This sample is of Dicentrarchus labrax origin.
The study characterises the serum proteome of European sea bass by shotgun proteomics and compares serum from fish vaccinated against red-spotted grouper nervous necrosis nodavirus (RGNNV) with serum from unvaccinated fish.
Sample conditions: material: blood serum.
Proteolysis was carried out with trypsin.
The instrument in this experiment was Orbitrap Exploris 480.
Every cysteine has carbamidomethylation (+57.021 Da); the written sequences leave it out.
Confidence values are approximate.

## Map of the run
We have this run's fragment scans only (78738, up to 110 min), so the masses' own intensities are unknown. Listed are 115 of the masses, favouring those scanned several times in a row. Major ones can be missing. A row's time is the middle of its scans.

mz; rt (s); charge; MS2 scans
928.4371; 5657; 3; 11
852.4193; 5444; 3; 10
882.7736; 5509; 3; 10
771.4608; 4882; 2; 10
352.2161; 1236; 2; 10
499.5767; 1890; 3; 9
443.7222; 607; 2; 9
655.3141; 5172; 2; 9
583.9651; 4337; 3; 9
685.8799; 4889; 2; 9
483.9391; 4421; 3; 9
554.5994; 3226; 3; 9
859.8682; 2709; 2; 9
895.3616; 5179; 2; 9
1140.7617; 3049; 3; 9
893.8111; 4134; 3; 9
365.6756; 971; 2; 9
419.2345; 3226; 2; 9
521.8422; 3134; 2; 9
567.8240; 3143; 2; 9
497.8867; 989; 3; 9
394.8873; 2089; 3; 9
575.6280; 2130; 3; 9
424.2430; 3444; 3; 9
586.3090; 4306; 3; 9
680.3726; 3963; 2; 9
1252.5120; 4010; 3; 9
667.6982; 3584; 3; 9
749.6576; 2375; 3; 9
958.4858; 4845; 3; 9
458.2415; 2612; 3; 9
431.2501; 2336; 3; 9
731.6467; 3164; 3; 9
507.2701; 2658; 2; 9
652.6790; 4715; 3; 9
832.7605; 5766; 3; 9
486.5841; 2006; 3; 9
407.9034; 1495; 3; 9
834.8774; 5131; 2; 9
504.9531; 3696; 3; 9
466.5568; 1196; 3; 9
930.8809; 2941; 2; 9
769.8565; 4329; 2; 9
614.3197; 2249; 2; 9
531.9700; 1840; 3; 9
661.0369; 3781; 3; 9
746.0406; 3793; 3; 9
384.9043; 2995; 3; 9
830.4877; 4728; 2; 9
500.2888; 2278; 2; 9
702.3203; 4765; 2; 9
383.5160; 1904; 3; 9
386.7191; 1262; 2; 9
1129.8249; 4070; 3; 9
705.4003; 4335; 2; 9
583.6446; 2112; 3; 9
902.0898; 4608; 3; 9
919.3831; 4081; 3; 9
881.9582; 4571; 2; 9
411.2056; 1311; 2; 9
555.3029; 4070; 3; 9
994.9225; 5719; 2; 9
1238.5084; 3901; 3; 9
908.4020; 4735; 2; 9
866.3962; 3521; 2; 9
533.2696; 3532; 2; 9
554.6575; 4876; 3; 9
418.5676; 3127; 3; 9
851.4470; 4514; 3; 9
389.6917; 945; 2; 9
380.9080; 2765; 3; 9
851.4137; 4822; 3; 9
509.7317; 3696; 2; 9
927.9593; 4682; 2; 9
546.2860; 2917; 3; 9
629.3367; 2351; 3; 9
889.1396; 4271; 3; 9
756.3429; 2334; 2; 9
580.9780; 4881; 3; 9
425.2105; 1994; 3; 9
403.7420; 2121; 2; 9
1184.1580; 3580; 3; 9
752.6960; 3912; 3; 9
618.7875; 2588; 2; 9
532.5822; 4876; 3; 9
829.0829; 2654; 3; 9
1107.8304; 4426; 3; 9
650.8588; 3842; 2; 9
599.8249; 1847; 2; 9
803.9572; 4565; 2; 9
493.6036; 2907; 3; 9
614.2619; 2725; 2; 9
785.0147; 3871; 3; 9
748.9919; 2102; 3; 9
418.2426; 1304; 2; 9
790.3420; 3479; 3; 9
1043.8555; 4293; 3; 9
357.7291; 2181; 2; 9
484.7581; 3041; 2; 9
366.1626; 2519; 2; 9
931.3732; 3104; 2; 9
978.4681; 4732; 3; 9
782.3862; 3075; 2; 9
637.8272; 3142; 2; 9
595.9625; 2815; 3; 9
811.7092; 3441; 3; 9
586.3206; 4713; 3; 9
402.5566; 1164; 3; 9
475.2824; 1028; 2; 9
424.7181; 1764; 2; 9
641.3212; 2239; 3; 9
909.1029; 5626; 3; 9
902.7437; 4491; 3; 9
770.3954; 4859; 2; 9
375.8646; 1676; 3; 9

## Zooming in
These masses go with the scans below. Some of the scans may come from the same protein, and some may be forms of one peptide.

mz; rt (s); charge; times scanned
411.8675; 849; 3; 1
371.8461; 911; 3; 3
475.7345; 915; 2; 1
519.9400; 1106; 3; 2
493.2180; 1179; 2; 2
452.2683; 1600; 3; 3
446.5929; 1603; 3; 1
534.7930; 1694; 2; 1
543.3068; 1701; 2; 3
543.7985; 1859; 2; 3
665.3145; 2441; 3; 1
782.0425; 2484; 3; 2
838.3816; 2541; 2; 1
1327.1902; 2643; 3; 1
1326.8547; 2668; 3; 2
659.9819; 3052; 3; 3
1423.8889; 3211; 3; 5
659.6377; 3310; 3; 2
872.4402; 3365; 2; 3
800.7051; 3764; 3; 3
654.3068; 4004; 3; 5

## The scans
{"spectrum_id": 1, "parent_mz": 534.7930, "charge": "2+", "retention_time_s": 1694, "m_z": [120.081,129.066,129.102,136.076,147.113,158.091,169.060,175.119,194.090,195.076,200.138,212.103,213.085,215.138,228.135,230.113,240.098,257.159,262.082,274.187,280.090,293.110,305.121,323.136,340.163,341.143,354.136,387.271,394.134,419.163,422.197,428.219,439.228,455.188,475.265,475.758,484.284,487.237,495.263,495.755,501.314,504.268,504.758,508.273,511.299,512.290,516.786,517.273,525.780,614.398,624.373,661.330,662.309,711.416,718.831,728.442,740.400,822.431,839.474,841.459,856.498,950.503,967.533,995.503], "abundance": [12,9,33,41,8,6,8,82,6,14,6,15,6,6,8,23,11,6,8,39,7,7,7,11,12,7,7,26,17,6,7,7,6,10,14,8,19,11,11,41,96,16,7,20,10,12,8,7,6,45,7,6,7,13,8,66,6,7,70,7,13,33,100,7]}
Call: TQQ(-nh3)NINIVR 60%; or TQ(-nh3)QNINIVR 10%; or something unlisted 30%
Positional isomers that this scan does not fully resolve.
Labelled peaks (top candidate):
m/z 158.091: y1-NH3
m/z 175.119: y1
m/z 200.138: int NI-CO
m/z 212.103: b2-H2O
m/z 213.085: b2-NH3
m/z 228.135: int NI
m/z 230.113: b2
m/z 240.098: int QQ(-nh3)
m/z 257.159: y2-NH3
m/z 274.187: y2
m/z 323.136: b3-H2O
m/z 341.143: b3
m/z 387.271: y3
m/z 455.188: b4
m/z 475.758: y8-NH3^2+
m/z 484.284: y4-NH3
m/z 501.314: y4
m/z 614.398: y5
m/z 711.416: y6-NH3
m/z 728.442: y6
m/z 839.474: y7
m/z 950.503: y8-NH3
m/z 967.533: y8

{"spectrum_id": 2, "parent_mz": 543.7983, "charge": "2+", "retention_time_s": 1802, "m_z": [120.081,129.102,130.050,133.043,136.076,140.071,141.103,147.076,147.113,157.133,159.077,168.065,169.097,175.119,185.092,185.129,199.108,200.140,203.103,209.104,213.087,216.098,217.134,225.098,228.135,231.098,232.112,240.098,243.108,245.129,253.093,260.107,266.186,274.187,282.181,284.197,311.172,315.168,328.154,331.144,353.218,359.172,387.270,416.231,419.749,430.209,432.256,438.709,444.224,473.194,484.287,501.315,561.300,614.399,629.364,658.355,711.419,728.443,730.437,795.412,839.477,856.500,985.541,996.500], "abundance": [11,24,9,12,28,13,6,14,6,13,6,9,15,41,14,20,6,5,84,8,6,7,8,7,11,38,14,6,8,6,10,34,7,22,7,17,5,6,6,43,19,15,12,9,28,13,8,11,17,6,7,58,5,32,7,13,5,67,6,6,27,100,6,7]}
Call: TQ(deam)QNINIVR 99%
Labelled peaks:
m/z 175.119: y1
m/z 200.140: int NI-CO
m/z 203.103: a2
m/z 213.087: b2-H2O
m/z 228.135: int NI
m/z 231.098: b2
m/z 243.108: int QN
m/z 274.187: y2
m/z 387.270: y3
m/z 473.194: b4
m/z 484.287: y4-NH3
m/z 501.315: y4
m/z 614.399: y5
m/z 711.419: y6-NH3
m/z 728.443: y6
m/z 839.477: y7-NH3
m/z 856.500: y7
m/z 985.541: y8

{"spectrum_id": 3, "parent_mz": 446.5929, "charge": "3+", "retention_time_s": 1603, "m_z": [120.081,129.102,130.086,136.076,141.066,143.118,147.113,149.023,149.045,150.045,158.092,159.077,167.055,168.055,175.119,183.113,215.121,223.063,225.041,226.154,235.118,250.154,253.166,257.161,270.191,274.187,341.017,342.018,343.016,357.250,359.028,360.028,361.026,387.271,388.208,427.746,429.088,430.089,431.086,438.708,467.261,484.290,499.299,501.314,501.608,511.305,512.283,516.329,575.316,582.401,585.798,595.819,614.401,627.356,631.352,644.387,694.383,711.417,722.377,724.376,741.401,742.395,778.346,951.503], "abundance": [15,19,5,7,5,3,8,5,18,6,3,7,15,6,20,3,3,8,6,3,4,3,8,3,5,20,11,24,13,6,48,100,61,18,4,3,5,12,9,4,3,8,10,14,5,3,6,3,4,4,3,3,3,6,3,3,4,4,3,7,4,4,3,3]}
Call: IRTQQNIN(-nh3)IVR 35%; or IRTQQN(-nh3)INIVR 35%; or something unlisted 30%
Positional isomers that this scan does not fully resolve.
Labelled peaks (top candidate):
m/z 158.092: y1-NH3
m/z 175.119: y1
m/z 250.154: b4^2+
m/z 253.166: b2-NH3
m/z 257.161: y2-NH3
m/z 270.191: b2
m/z 274.187: y2
m/z 387.271: y3
m/z 427.746: b7^2+
m/z 467.261: y4-NH3
m/z 484.290: y4
m/z 499.299: b4
m/z 627.356: b5
m/z 694.383: y6-NH3
m/z 711.417: y6
m/z 724.376: b6-NH3
m/z 741.401: b6
m/z 951.503: b8

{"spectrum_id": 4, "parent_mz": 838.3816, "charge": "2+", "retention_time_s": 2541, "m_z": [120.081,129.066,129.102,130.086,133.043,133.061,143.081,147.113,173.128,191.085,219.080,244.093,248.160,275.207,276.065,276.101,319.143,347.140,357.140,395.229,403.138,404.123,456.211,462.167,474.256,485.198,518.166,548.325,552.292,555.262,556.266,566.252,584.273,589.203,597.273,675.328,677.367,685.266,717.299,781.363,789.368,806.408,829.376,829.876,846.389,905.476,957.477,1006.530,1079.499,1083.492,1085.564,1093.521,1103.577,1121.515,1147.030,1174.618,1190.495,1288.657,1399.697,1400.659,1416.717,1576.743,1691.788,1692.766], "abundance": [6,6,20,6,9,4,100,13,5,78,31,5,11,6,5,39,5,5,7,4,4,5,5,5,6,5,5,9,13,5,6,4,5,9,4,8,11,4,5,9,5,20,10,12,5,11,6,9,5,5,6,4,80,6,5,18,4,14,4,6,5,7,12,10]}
Call: NPDNRPSGPWCFTK 90%
Labelled peaks:
m/z 120.081: Imm-F
m/z 129.102: y1-H2O
m/z 130.086: y1-NH3
m/z 133.043: Imm-C(cam)
m/z 147.113: y1
m/z 248.160: y2
m/z 395.229: y3
m/z 555.262: y4
m/z 597.273: b5
m/z 675.328: y11^2+
m/z 781.363: b7
m/z 829.376: p-H2O^2+
m/z 829.876: p-NH3^2+
m/z 1079.499: y9
m/z 1093.521: a10
m/z 1121.515: b10

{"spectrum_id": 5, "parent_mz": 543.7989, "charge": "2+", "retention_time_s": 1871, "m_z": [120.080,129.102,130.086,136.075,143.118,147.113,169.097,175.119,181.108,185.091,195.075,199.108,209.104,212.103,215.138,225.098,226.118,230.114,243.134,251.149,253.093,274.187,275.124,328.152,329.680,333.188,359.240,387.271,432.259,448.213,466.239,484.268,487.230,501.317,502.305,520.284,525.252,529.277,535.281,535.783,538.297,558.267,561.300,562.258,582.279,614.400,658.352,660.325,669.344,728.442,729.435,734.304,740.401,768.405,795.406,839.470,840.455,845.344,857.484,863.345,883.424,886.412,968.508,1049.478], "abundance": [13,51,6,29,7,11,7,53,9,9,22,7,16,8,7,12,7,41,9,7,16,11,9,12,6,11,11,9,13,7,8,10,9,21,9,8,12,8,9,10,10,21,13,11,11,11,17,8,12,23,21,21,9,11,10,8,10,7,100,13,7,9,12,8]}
The same precursor as scan 2. A modification may sit on another residue here, which would move the fragments between the two sites. Shared peaks include scan 2's y1, y2, y3, y4, y5 and y6.
Call: TQQ(deam)NINIVR 70%; or TQQN(deam)INIVR 25%
Positional isomers that this scan does not fully resolve.
Labelled peaks (top candidate):
m/z 175.119: y1
m/z 212.103: b2-H2O
m/z 230.114: b2
m/z 274.187: y2
m/z 387.271: y3
m/z 501.317: y4
m/z 535.281: p-NH3^2+
m/z 535.783: p-NH3^2+ isotope
m/z 614.400: y5
m/z 728.442: y6
m/z 795.406: b7-H2O
m/z 840.455: y7-NH3
m/z 857.484: y7
m/z 968.508: y8-NH3

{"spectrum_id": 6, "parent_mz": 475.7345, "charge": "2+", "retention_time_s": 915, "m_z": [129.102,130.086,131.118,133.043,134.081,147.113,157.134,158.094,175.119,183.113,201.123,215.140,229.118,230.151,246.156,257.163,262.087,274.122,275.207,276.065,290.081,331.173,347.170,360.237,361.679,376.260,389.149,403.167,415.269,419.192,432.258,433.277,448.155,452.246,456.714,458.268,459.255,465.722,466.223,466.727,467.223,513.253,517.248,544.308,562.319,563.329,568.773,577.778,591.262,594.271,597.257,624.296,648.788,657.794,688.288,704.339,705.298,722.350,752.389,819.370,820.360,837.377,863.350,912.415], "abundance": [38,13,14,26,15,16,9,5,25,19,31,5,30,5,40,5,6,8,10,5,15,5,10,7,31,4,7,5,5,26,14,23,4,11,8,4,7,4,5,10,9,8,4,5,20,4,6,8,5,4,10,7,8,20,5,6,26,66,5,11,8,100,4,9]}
Call: LDCEGTKK 99%
Labelled peaks:
m/z 129.102: y1-H2O
m/z 130.086: y1-NH3
m/z 133.043: Imm-C(cam)
m/z 147.113: y1
m/z 201.123: a2
m/z 229.118: b2
m/z 230.151: int TK
m/z 262.087: int CE-CO
m/z 275.207: y2
m/z 276.065: int DC
m/z 290.081: int CE
m/z 361.679: y6^2+
m/z 376.260: y3
m/z 389.149: b3
m/z 415.269: y4-H2O
m/z 419.192: y7^2+
m/z 433.277: y4
m/z 466.727: p-H2O^2+
m/z 467.223: p-NH3^2+
m/z 544.308: y5-H2O
m/z 562.319: y5
m/z 704.339: y6-H2O
m/z 722.350: y6
m/z 819.370: y7-H2O
m/z 837.377: y7

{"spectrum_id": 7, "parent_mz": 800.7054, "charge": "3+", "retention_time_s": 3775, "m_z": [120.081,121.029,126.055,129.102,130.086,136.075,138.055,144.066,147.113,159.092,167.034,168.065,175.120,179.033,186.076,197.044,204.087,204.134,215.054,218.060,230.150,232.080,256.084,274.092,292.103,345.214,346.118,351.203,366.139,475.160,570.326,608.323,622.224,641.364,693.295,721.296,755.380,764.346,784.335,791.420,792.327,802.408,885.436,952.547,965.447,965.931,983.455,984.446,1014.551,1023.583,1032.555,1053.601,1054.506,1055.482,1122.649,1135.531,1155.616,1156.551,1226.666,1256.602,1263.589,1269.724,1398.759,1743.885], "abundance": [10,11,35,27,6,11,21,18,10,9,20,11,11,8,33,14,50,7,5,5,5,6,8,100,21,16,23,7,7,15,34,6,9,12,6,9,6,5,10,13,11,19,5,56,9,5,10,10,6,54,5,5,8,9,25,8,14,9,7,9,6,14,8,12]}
Call: CGQEFVAPTLAPQPTK + O-linked sugar of composition HexNAc1Hex1NeuAc1 (+656.228 Da) (site open) 90%
Labelled peaks:
m/z 120.081: Imm-F
m/z 129.102: y1-H2O
m/z 130.086: y1-NH3
m/z 138.055: HexNAc fragment
m/z 144.066: HexNAc fragment
m/z 147.113: y1
m/z 168.065: HexNAc-2H2O
m/z 186.076: HexNAc-H2O
m/z 204.087: HexNAc
m/z 218.060: b2
m/z 230.150: y2-H2O
m/z 274.092: NeuAc-H2O
m/z 292.103: NeuAc
m/z 345.214: y3
m/z 346.118: b3
m/z 366.139: HexHexNAc
m/z 475.160: b4
m/z 570.326: y5
m/z 622.224: b5
m/z 641.364: y6
m/z 721.296: b6
m/z 792.327: b7
m/z 952.547: y9
m/z 1023.583: y10
m/z 1122.649: y11
m/z 1156.551: b11-H2O
m/z 1269.724: y12
m/z 1398.759: y13
m/z 1743.885: Y0

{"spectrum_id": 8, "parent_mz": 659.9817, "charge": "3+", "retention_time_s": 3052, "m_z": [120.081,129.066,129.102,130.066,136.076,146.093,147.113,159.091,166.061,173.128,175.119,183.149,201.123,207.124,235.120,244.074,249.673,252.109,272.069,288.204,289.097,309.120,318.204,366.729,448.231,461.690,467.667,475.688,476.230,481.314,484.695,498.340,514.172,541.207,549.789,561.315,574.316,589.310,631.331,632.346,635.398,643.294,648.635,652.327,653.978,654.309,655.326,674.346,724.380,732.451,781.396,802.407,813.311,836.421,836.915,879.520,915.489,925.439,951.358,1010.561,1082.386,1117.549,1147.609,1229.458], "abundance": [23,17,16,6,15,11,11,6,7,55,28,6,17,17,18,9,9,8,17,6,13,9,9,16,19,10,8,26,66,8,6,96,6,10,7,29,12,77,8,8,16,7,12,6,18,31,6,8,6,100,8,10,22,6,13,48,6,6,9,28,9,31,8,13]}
Call: QCQNWNHMFPHPIIR 99%
Labelled peaks:
m/z 120.081: Imm-F
m/z 159.091: Imm-W
m/z 175.119: y1
m/z 207.124: int PH-CO
m/z 235.120: int PH
m/z 249.673: y4^2+
m/z 252.109: int NH
m/z 272.069: b2-NH3
m/z 288.204: y2
m/z 289.097: b2
m/z 318.204: y5^2+
m/z 366.729: y6^2+
m/z 475.688: b7-H2O^2+
m/z 481.314: y4-NH3
m/z 484.695: b7^2+
m/z 498.340: y4
m/z 514.172: b4-NH3
m/z 541.207: b8-H2O^2+
m/z 574.316: y9^2+
m/z 631.331: y10^2+
m/z 635.398: y5
m/z 653.978: p-H2O^3+
m/z 654.309: p-NH3^3+
m/z 724.380: y11^2+
m/z 732.451: y6
m/z 781.396: y12^2+
m/z 813.311: b6-H2O
m/z 836.915: y13-NH3^2+
m/z 879.520: y7
m/z 925.439: y14^2+
m/z 951.358: b7-NH3
m/z 1010.561: y8
m/z 1082.386: b8-NH3
m/z 1147.609: y9
m/z 1229.458: b9-NH3

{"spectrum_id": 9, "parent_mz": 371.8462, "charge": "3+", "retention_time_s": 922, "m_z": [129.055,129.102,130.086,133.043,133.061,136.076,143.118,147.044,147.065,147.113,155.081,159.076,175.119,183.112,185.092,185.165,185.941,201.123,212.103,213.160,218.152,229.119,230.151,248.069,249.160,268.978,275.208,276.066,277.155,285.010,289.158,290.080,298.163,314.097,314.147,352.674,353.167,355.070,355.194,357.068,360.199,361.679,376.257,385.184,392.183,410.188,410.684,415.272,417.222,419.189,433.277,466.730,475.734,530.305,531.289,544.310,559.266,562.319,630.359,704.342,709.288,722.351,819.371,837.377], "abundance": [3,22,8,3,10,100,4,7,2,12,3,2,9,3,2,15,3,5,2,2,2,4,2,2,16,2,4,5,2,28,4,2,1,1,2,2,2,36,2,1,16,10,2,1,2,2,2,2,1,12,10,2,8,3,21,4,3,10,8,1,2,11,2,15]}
Compared with scan 6, this peptide measures about 163.06 Da heavier. Recurring here: scan 6's y2, y3, y4, y5, y6, y6^2+, y7 and y7^2+. Shifted by that mass: that scan's b2 to 392.183 (b3 here).
Call: YLDCEGTKK 99%
Labelled peaks:
m/z 129.102: y1-H2O
m/z 130.086: y1-NH3
m/z 133.043: Imm-C(cam)
m/z 136.076: Imm-Y
m/z 147.113: y1
m/z 159.076: int GT
m/z 201.123: int LD-CO
m/z 229.119: int LD
m/z 230.151: int TK
m/z 248.069: int DC-CO
m/z 249.160: a2
m/z 275.208: y2
m/z 276.066: int DC
m/z 277.155: b2
m/z 290.080: int CE
m/z 352.674: y6-H2O^2+
m/z 353.167: y6-NH3^2+
m/z 361.679: y6^2+
m/z 376.257: y3
m/z 392.183: b3
m/z 410.188: y7-H2O^2+
m/z 419.189: y7^2+
m/z 433.277: y4
m/z 466.730: y8-H2O^2+
m/z 475.734: y8^2+
m/z 544.310: y5-H2O
m/z 562.319: y5
m/z 704.342: y6-H2O
m/z 722.351: y6
m/z 819.371: y7-H2O
m/z 837.377: y7

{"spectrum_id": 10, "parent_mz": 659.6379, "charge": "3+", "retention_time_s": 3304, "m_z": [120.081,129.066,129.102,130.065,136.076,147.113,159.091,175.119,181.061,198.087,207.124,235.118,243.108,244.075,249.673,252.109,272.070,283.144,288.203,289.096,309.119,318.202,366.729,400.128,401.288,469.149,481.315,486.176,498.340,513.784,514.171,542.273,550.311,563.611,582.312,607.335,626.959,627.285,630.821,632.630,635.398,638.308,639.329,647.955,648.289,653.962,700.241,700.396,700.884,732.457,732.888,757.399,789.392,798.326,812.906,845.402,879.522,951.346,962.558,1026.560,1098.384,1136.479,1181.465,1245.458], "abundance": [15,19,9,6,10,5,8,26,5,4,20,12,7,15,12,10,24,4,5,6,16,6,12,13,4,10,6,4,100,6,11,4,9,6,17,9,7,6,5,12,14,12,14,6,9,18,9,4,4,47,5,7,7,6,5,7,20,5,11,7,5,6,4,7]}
Compared with scan 8, the neutral mass is about 1.03 Da lighter. Shared peaks include scan 8's y2, y4, y4^2+, y5, y5^2+, y6, y6^2+ and y7.
Call: (pyro)-QCQNWNHM(ox)FPHPIIR 99%
Labelled peaks:
m/z 120.081: Imm-F
m/z 159.091: Imm-W
m/z 175.119: y1
m/z 207.124: int PH-CO
m/z 235.118: int PH
m/z 243.108: int QN
m/z 244.075: a2
m/z 249.673: y4^2+
m/z 252.109: int NH
m/z 272.070: b2
m/z 288.203: y2
m/z 289.096: int CQ
m/z 318.202: y5^2+
m/z 366.729: y6^2+
m/z 400.128: b3
m/z 401.288: y3
m/z 481.315: y4-NH3
m/z 486.176: a4
m/z 498.340: y4
m/z 513.784: y8^2+
m/z 514.171: b4
m/z 550.311: y9-CH4SO^2+
m/z 582.312: y9^2+
m/z 607.335: y10-CH4SO^2+
m/z 630.821: y10-NH3^2+
m/z 635.398: y5
m/z 638.308: p-CH4SO^3+
m/z 639.329: y10^2+
m/z 653.962: p-NH3^3+
m/z 732.457: y6
m/z 757.399: y12-CH4SO^2+
m/z 789.392: y12^2+
m/z 879.522: y7
m/z 951.346: b7
m/z 962.558: y8-CH4SO
m/z 1026.560: y8
m/z 1098.384: b8
m/z 1181.465: b9-CH4SO
m/z 1245.458: b9

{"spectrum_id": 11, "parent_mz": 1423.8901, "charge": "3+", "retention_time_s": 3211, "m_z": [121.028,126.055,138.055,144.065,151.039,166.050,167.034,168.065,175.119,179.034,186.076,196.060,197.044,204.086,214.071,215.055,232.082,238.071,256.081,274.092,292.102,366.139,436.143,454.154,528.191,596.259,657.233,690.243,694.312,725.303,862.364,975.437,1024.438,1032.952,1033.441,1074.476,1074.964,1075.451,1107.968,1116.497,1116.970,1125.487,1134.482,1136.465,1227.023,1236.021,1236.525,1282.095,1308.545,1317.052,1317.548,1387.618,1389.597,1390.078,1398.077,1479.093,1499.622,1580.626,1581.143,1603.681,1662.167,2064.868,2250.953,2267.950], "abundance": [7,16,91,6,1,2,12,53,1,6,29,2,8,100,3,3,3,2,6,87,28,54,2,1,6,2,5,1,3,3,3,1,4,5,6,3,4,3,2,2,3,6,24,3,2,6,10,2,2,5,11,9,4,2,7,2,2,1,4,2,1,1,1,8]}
Call: EFNASEPNSNLHENFCR plus an N-glycan of composition HexNAc4Hex5NeuAc2 (+2204.772 Da), site not determined 90%
Labelled peaks:
m/z 138.055: HexNAc fragment
m/z 144.065: HexNAc fragment
m/z 168.065: HexNAc-2H2O
m/z 175.119: y1
m/z 186.076: HexNAc-H2O
m/z 204.086: HexNAc
m/z 274.092: NeuAc-H2O
m/z 292.102: NeuAc
m/z 366.139: HexHexNAc
m/z 528.191: Hex2HexNAc
m/z 596.259: y4
m/z 657.233: HexHexNAcNeuAc
m/z 694.312: y11^2+
m/z 725.303: y5
m/z 862.364: y6
m/z 975.437: y7
m/z 1032.952: Y0^2+
m/z 1134.482: Y1^2+
m/z 1236.021: Y2^2+
m/z 1236.525: Y2^2+ isotope
m/z 1317.052: Y3^2+
m/z 1317.548: Y3^2+ isotope
m/z 1387.618: y11
m/z 1398.077: Y4^2+
m/z 1479.093: Y5^2+
m/z 1499.622: y12-NH3
m/z 1603.681: y13
m/z 2064.868: Y0
m/z 2267.950: Y1

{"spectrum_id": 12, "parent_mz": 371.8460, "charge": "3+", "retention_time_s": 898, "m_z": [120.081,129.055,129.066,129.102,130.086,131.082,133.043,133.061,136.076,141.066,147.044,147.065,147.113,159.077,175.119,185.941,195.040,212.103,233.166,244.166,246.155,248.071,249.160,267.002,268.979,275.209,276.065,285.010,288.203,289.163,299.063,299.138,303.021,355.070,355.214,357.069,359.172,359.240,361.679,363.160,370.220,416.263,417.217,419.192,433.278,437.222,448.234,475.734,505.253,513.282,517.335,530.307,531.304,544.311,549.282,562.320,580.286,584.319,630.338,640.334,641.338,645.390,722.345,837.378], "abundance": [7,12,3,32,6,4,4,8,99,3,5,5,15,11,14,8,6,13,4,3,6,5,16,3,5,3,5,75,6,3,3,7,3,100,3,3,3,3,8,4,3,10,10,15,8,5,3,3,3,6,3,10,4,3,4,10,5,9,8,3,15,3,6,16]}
Same precursor as scan 9 and at about the same time. Recurring here: that scan's y2, y4, y5, y6, y6^2+, y7, y7^2+ and y8^2+.
Call: YLDCEGTKK 99%
Labelled peaks:
m/z 129.102: y1-H2O
m/z 130.086: y1-NH3
m/z 133.043: Imm-C(cam)
m/z 136.076: Imm-Y
m/z 147.113: y1
m/z 249.160: a2
m/z 275.209: y2
m/z 361.679: y6^2+
m/z 419.192: y7^2+
m/z 433.278: y4
m/z 475.734: y8^2+
m/z 544.311: y5-H2O
m/z 562.320: y5
m/z 722.345: y6
m/z 837.378: y7

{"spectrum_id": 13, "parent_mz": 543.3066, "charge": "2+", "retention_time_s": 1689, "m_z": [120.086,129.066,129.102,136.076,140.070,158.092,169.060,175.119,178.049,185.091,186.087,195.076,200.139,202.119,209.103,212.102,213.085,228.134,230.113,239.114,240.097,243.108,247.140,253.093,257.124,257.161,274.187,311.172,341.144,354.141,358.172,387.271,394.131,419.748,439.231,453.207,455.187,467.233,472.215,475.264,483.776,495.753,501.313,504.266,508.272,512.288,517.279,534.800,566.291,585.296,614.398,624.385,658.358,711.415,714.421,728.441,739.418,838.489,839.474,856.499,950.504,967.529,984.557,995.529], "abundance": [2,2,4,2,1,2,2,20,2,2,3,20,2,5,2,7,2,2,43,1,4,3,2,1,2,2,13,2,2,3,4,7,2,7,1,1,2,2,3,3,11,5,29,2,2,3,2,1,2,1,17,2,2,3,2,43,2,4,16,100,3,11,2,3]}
Relative to scan 2, the neutral mass is about 0.98 Da lighter. Recurring here: that scan's y1, y2, y3, y4, y5, y6 and y7. Shifted by that mass: that scan's b2 to 230.113, b4 to 472.215, y8 to 984.557.
Call: TQQNINIVR 99%
Labelled peaks:
m/z 158.092: y1-NH3
m/z 175.119: y1
m/z 200.139: int NI-CO
m/z 202.119: a2
m/z 212.102: b2-H2O
m/z 213.085: b2-NH3
m/z 228.134: int NI
m/z 230.113: b2
m/z 243.108: int QN
m/z 257.124: int QQ
m/z 257.161: y2-NH3
m/z 274.187: y2
m/z 341.144: b3-NH3
m/z 358.172: b3
m/z 387.271: y3
m/z 455.187: b4-NH3
m/z 472.215: b4
m/z 501.313: y4
m/z 585.296: b5
m/z 614.398: y5
m/z 711.415: y6-NH3
m/z 728.441: y6
m/z 839.474: y7-NH3
m/z 856.499: y7
m/z 967.529: y8-NH3
m/z 984.557: y8

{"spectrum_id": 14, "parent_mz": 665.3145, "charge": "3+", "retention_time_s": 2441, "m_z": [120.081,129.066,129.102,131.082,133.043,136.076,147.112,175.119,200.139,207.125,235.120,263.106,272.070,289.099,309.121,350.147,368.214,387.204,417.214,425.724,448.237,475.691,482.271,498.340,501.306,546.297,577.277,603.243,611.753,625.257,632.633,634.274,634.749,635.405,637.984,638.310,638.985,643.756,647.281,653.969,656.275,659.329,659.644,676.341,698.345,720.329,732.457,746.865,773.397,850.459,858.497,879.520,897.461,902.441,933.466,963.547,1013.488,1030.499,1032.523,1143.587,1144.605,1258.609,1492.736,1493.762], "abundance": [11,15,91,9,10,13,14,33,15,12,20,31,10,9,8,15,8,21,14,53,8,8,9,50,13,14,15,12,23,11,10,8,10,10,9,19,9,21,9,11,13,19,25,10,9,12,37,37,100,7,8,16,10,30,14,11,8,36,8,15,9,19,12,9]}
Relative to scan 8, this peptide measures about 16.00 Da heavier. Shared peaks include scan 8's b2, y1, y4, y5, y6 and y7.
Call: QCQNWNHM(ox)FPHPIIR 90%
Labelled peaks:
m/z 120.081: Imm-F
m/z 133.043: Imm-C(cam)
m/z 175.119: y1
m/z 272.070: b2-NH3
m/z 289.099: b2
m/z 475.691: b7-H2O^2+
m/z 498.340: y4
m/z 635.405: y5
m/z 659.644: p-NH3^3+
m/z 732.457: y6
m/z 879.520: y7
Likely also present: KATSIPHDIQEPVECLR (3+), giving b2 200.139, y3 448.237, b5 501.306, y4 577.277, y6 773.397, y7 902.441, y8 1030.499, y9 1143.587, y10 1258.609, y12 1492.736

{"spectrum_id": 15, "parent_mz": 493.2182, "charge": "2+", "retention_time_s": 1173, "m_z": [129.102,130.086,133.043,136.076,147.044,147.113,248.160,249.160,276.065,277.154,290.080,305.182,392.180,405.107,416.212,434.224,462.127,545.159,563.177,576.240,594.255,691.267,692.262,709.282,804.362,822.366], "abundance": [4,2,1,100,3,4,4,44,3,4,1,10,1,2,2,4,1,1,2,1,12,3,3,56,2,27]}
Relative to scan 12, this peptide measures about 128.09 Da lighter. Shared peaks include that scan's y1. Moved by the same mass: that scan's y4 to 305.182 (y3 here), y5 to 434.224 (y4 here), y6 to 594.255 (y5 here), y7 to 709.282 (y6 here).
Call: YLDCEGTK 99%
Labelled peaks:
m/z 129.102: y1-H2O
m/z 130.086: y1-NH3
m/z 133.043: Imm-C(cam)
m/z 136.076: Imm-Y
m/z 147.113: y1
m/z 248.160: y2
m/z 249.160: a2
m/z 276.065: int DC
m/z 277.154: b2
m/z 290.080: int CE
m/z 305.182: y3
m/z 392.180: b3
m/z 405.107: int DCE
m/z 416.212: y4-H2O
m/z 434.224: y4
m/z 462.127: int DCEG
m/z 576.240: y5-H2O
m/z 594.255: y5
m/z 691.267: y6-H2O
m/z 692.262: y6-NH3
m/z 709.282: y6
m/z 804.362: y7-H2O
m/z 822.366: y7

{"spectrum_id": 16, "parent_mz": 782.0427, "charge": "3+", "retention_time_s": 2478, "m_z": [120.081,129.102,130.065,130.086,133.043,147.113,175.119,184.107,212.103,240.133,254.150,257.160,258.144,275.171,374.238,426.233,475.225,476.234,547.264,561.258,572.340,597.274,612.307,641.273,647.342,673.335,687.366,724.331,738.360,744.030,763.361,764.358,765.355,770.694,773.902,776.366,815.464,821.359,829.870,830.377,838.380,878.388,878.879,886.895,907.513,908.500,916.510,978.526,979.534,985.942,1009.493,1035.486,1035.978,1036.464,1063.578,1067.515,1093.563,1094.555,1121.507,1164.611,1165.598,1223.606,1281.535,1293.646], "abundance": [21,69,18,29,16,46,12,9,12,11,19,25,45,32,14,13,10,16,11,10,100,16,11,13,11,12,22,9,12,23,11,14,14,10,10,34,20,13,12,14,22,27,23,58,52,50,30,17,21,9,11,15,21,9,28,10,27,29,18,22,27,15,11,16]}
Compared with scan 4, the neutral mass is about 668.36 Da heavier. Recurring here: scan 4's b5, b10 and y1. Shifted by that mass, divided by the ion's charge: that scan's y2 to 916.510 (y8 here), y3 to 1063.578 (y9 here), y4 to 1223.606 (y10 here), y11^2+ to 1009.493 (y17^2+ here).
Call: NPDNRPSGPWCFTKDPTVQK 99%
Labelled peaks:
m/z 120.081: Imm-F
m/z 129.102: y1-H2O
m/z 130.086: y1-NH3
m/z 133.043: Imm-C(cam)
m/z 147.113: y1
m/z 184.107: a2
m/z 212.103: b2
m/z 257.160: y2-H2O
m/z 258.144: y2-NH3
m/z 275.171: y2
m/z 374.238: y3
m/z 426.233: int PTVQ
m/z 561.258: b10^2+
m/z 572.340: y5
m/z 597.274: b5
m/z 612.307: y10^2+
m/z 641.273: b11^2+
m/z 673.335: y17^3+
m/z 687.366: y6
m/z 744.030: y19^3+
m/z 776.366: p-NH3^3+
m/z 815.464: y7
m/z 821.359: b8-NH3
m/z 838.380: b8
m/z 878.388: b15-NH3^2+
m/z 886.895: b15^2+
m/z 916.510: y8
m/z 985.942: b17^2+
m/z 1009.493: y17^2+
m/z 1035.486: b18^2+
m/z 1063.578: y9
m/z 1121.507: b10
m/z 1223.606: y10
m/z 1281.535: b11

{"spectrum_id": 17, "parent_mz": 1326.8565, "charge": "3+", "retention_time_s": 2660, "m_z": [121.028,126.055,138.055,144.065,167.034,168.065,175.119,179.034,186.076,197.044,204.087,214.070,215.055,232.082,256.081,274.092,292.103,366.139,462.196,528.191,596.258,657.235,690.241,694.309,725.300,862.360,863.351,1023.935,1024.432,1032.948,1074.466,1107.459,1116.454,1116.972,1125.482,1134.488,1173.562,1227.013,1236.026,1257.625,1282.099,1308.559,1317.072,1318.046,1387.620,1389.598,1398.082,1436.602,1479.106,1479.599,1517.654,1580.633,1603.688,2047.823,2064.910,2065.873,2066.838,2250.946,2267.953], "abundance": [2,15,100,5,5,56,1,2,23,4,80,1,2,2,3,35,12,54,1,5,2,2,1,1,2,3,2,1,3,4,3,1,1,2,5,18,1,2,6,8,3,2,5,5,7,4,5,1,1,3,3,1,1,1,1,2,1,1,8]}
Call: EFNASEPNSNLHENFCR, carrying an N-glycan of composition HexNAc4Hex5NeuAc1 (+1913.677 Da) at an undetermined site 90%
Labelled peaks:
m/z 138.055: HexNAc fragment
m/z 144.065: HexNAc fragment
m/z 168.065: HexNAc-2H2O
m/z 175.119: y1
m/z 186.076: HexNAc-H2O
m/z 204.087: HexNAc
m/z 274.092: NeuAc-H2O
m/z 292.103: NeuAc
m/z 366.139: HexHexNAc
m/z 462.196: b4
m/z 528.191: Hex2HexNAc
m/z 596.258: y4
m/z 657.235: HexHexNAcNeuAc
m/z 694.309: y11^2+
m/z 725.300: y5
m/z 862.360: y6
m/z 1032.948: Y0^2+
m/z 1134.488: Y1^2+
m/z 1236.026: Y2^2+
m/z 1387.620: y11
m/z 1398.082: Y4^2+
m/z 1479.106: Y5^2+
m/z 1479.599: Y5^2+ isotope
m/z 1603.688: y13
m/z 2267.953: Y1

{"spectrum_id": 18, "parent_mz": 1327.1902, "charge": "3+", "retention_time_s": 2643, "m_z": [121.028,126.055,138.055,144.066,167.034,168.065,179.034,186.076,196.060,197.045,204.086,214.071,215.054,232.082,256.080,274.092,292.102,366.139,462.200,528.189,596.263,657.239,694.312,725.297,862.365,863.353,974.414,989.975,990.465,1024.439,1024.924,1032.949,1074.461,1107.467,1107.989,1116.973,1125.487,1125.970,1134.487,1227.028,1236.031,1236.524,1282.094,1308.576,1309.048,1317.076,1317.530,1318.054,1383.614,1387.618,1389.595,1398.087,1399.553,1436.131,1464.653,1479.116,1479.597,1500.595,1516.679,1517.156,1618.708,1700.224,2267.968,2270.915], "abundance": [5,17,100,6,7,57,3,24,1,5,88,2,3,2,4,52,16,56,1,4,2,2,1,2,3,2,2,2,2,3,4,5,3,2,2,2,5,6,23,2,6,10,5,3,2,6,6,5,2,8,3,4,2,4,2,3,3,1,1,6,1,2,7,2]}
Call: unidentified

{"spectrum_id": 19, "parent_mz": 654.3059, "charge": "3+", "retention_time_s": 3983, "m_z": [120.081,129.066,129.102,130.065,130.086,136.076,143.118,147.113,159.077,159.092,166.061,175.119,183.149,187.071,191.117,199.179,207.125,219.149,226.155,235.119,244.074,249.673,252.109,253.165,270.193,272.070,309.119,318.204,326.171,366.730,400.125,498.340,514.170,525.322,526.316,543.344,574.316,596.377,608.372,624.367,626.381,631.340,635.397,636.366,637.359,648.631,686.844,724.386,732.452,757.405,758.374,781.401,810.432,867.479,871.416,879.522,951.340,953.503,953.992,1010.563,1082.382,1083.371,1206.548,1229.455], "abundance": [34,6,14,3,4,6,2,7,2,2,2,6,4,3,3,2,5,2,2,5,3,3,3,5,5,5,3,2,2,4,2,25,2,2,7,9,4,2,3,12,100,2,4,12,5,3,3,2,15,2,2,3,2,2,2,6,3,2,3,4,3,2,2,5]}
Relative to scan 10, this peptide measures about 16.00 Da lighter. Shared peaks include that scan's y1, y4, y4^2+, y5, y5^2+, y6, y6^2+ and y7. Shifted by that mass, divided by the ion's charge: that scan's b8 to 1082.382, b9 to 1229.455, y8 to 1010.563, y9^2+ to 574.316, y10^2+ to 631.340.
Call: (pyro)-QCQNWNHMFPHPIIR 99%
Labelled peaks:
m/z 120.081: Imm-F
m/z 159.092: Imm-W
m/z 175.119: y1
m/z 244.074: a2
m/z 249.673: y4^2+
m/z 270.193: y2-H2O
m/z 272.070: b2
m/z 318.204: y5^2+
m/z 366.730: y6^2+
m/z 400.125: b3
m/z 498.340: y4
m/z 514.170: b4
m/z 574.316: y9^2+
m/z 631.340: y10^2+
m/z 635.397: y5
m/z 648.631: p-NH3^3+
m/z 724.386: y11^2+
m/z 732.452: y6
m/z 781.401: y12^2+
m/z 879.522: y7
m/z 951.340: b7
m/z 1010.563: y8
m/z 1082.382: b8
m/z 1229.455: b9

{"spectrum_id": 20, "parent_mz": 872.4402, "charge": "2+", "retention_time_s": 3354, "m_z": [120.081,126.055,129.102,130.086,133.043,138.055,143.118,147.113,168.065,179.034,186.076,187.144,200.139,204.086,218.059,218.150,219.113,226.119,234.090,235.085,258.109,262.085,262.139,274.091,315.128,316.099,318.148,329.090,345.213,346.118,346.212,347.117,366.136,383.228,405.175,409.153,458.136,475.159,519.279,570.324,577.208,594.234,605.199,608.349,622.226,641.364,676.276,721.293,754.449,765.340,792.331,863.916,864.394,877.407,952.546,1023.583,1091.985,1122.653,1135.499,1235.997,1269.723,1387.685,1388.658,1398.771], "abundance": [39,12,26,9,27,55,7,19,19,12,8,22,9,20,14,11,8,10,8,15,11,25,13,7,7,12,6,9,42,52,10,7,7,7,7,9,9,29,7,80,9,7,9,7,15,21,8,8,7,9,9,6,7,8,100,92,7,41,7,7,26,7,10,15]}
Call: CGQEFVAPTLAPQPTK 99%
Labelled peaks:
m/z 120.081: Imm-F
m/z 129.102: y1-H2O
m/z 130.086: y1-NH3
m/z 133.043: a1
m/z 147.113: y1
m/z 218.059: b2
m/z 226.119: int PQ
m/z 258.109: int QE
m/z 315.128: int GQE
m/z 329.090: b3-NH3
m/z 345.213: y3
m/z 346.118: b3
m/z 383.228: int APTL
m/z 405.175: int QEF
m/z 458.136: b4-NH3
m/z 475.159: b4
m/z 570.324: y5
m/z 594.234: a5
m/z 605.199: b5-NH3
m/z 622.226: b5
m/z 641.364: y6
m/z 721.293: b6
m/z 754.449: y7
m/z 792.331: b7
m/z 863.916: p-NH3^2+
m/z 952.546: y9
m/z 1023.583: y10
m/z 1122.653: y11
m/z 1269.723: y12
m/z 1398.771: y13

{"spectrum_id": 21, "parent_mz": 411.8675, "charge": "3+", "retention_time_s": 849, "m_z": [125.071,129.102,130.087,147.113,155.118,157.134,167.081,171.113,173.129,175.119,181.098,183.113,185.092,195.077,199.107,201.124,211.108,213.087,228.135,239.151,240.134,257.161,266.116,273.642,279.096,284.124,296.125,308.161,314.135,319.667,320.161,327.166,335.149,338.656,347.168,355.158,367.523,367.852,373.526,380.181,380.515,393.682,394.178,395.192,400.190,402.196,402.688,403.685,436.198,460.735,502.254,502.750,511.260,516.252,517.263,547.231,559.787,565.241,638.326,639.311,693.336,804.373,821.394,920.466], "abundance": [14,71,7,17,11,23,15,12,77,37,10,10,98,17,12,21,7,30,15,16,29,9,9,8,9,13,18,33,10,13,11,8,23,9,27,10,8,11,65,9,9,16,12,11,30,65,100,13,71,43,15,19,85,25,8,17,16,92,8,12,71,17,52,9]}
Call: DPTVQKETCR 99%
Labelled peaks:
m/z 171.113: int PT-CO
m/z 173.129: int TV-CO
m/z 175.119: y1
m/z 181.098: int PT-H2O
m/z 183.113: int TV-H2O
m/z 185.092: a2
m/z 195.077: b2-H2O
m/z 199.107: int PT
m/z 201.124: int TV
m/z 213.087: b2
m/z 228.135: int VQ
m/z 257.161: int QK
m/z 296.125: b3-H2O
m/z 314.135: b3
m/z 335.149: y2
m/z 338.656: y5-NH3^2+
m/z 347.168: y5^2+
m/z 373.526: y9^3+
m/z 395.192: b4-H2O
m/z 402.196: y6-H2O^2+
m/z 402.688: y6-NH3^2+
m/z 436.198: y3
m/z 460.735: y7^2+
m/z 502.254: y8-H2O^2+
m/z 502.750: y8-NH3^2+
m/z 511.260: y8^2+
m/z 547.231: y4-H2O
m/z 559.787: y9^2+
m/z 565.241: y4
m/z 693.336: y5
m/z 804.373: y6-NH3
m/z 821.394: y6
m/z 920.466: y7

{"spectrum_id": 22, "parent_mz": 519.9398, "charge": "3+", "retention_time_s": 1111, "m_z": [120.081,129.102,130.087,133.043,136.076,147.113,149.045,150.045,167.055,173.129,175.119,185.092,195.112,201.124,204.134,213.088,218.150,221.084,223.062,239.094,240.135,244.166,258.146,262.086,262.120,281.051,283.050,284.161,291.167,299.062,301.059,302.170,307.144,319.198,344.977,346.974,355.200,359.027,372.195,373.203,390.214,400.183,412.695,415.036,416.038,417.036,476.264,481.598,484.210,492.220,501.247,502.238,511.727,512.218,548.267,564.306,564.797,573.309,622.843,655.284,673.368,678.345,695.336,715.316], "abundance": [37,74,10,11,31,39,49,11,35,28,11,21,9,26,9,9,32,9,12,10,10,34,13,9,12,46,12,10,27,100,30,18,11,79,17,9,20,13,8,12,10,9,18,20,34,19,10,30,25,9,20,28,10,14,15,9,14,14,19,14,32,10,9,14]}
Against scan 21, this peptide measures about 324.22 Da heavier. Shared peaks include that scan's b2. Shifted by that mass, divided by the ion's charge: that scan's y7^2+ to 622.843 (y10^2+ here), y8^2+ to 673.368 (y11^2+ here), y9^3+ to 481.598 (y12^3+ here).
Call: DPTVQKETCRVPK 90%
Labelled peaks:
m/z 129.102: y1-H2O
m/z 130.087: y1-NH3
m/z 133.043: Imm-C(cam)
m/z 147.113: y1
m/z 185.092: a2
m/z 213.088: b2
m/z 244.166: y2
m/z 372.195: y6-NH3^2+
m/z 481.598: y12^3+
m/z 564.306: y9-H2O^2+
m/z 564.797: y9-NH3^2+
m/z 573.309: y9^2+
m/z 622.843: y10^2+
m/z 673.368: y11^2+

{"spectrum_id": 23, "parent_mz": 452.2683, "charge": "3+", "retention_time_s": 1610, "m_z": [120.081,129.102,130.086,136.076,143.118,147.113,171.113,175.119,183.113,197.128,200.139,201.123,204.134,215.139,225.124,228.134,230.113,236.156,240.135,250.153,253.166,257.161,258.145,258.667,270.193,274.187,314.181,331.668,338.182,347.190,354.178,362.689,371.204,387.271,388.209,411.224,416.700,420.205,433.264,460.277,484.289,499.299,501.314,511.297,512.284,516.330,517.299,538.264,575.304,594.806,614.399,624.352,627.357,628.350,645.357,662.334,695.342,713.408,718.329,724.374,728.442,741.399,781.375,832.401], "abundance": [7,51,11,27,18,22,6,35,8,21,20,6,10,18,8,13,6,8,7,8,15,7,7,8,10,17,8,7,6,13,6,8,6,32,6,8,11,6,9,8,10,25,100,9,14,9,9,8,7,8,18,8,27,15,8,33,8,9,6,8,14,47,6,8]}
Against scan 13, the neutral mass is about 269.18 Da heavier. The peaks in common include that scan's y1, y2, y3, y4, y5 and y6. Shifted by that mass: that scan's b2 to 499.299 (b4 here), b3 to 627.357 (b5 here), b4 to 741.399 (b6 here).
Call: IRTQQNINIVR 99%
Labelled peaks:
m/z 175.119: y1
m/z 200.139: int NI-CO
m/z 228.134: int NI
m/z 230.113: int TQ
m/z 250.153: b4^2+
m/z 253.166: b2-NH3
m/z 257.161: y2-NH3
m/z 270.193: b2
m/z 274.187: y2
m/z 314.181: b5^2+
m/z 362.689: b6-NH3^2+
m/z 371.204: b6^2+
m/z 387.271: y3
m/z 484.289: y4-NH3
m/z 499.299: b4
m/z 501.314: y4
m/z 614.399: y5
m/z 627.357: b5
m/z 713.408: a6
m/z 724.374: b6-NH3
m/z 728.442: y6
m/z 741.399: b6

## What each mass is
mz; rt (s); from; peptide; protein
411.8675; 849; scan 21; DPTVQKETCR; Prothrombin (A0A8C4GZG9)
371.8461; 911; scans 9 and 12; YLDCEGTKK; Prothrombin (A0A8C4GZG9)
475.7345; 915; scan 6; LDCEGTKK; Prothrombin (A0A8C4GZG9)
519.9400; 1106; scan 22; DPTVQKETCRVPK; Prothrombin (A0A8C4GZG9)
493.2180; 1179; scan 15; YLDCEGTK; Prothrombin (A0A8C4GZG9)
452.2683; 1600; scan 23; IRTQQNINIVR; Prothrombin (A0A8C4GZG9)
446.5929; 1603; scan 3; IRTQQNIN(-nh3)IVR (only a guess); Prothrombin (A0A8C4GZG9), if the peptide is right
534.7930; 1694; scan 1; TQQ(-nh3)NINIVR (uncertain); Prothrombin (A0A8C4GZG9), if the peptide is right
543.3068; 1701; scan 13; TQQNINIVR; Prothrombin (A0A8C4GZG9)
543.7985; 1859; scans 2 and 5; TQ(deam)QNINIVR; Prothrombin (A0A8C4GZG9)
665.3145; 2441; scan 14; QCQNWNHM(ox)FPHPIIR; Prothrombin (A0A8C4GZG9)
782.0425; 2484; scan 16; NPDNRPSGPWCFTKDPTVQK; Prothrombin (A0A8C4GZG9)
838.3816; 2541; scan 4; NPDNRPSGPWCFTK; Prothrombin (A0A8C4GZG9)
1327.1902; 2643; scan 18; no label; -
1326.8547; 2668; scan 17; EFNASEPNSNLHENFCR + an N-glycan of composition HexNAc4Hex5NeuAc1 (+1913.677 Da) (site open); Prothrombin (A0A8C4GZG9)
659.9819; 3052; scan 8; QCQNWNHMFPHPIIR; Prothrombin (A0A8C4GZG9)
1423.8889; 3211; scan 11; EFNASEPNSNLHENFCR with an N-glycan of composition HexNAc4Hex5NeuAc2 (+2204.772 Da); the site is not settled; Prothrombin (A0A8C4GZG9)
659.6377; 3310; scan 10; (pyro)-QCQNWNHM(ox)FPHPIIR; Prothrombin (A0A8C4GZG9)
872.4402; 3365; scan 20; CGQEFVAPTLAPQPTK; Prothrombin (A0A8C4GZG9)
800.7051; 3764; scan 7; CGQEFVAPTLAPQPTK and O-linked sugar of composition HexNAc1Hex1NeuAc1 (+656.228 Da), position not fixed by the fragments; Prothrombin (A0A8C4GZG9)
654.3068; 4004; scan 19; (pyro)-QCQNWNHMFPHPIIR; Prothrombin (A0A8C4GZG9)

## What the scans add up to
- Scans 2, 4, 5, 6, 7, 8, 9, 10, 11, 12, 13, 14, 15, 16, 17, 19, 20, 21, 22 and 23: 12 peptides of Prothrombin (f2, A0A8C4GZG9). These scans cover residues 85-104 and 131-205 of its 618 residues. Scans 1 and 3 may belong here too.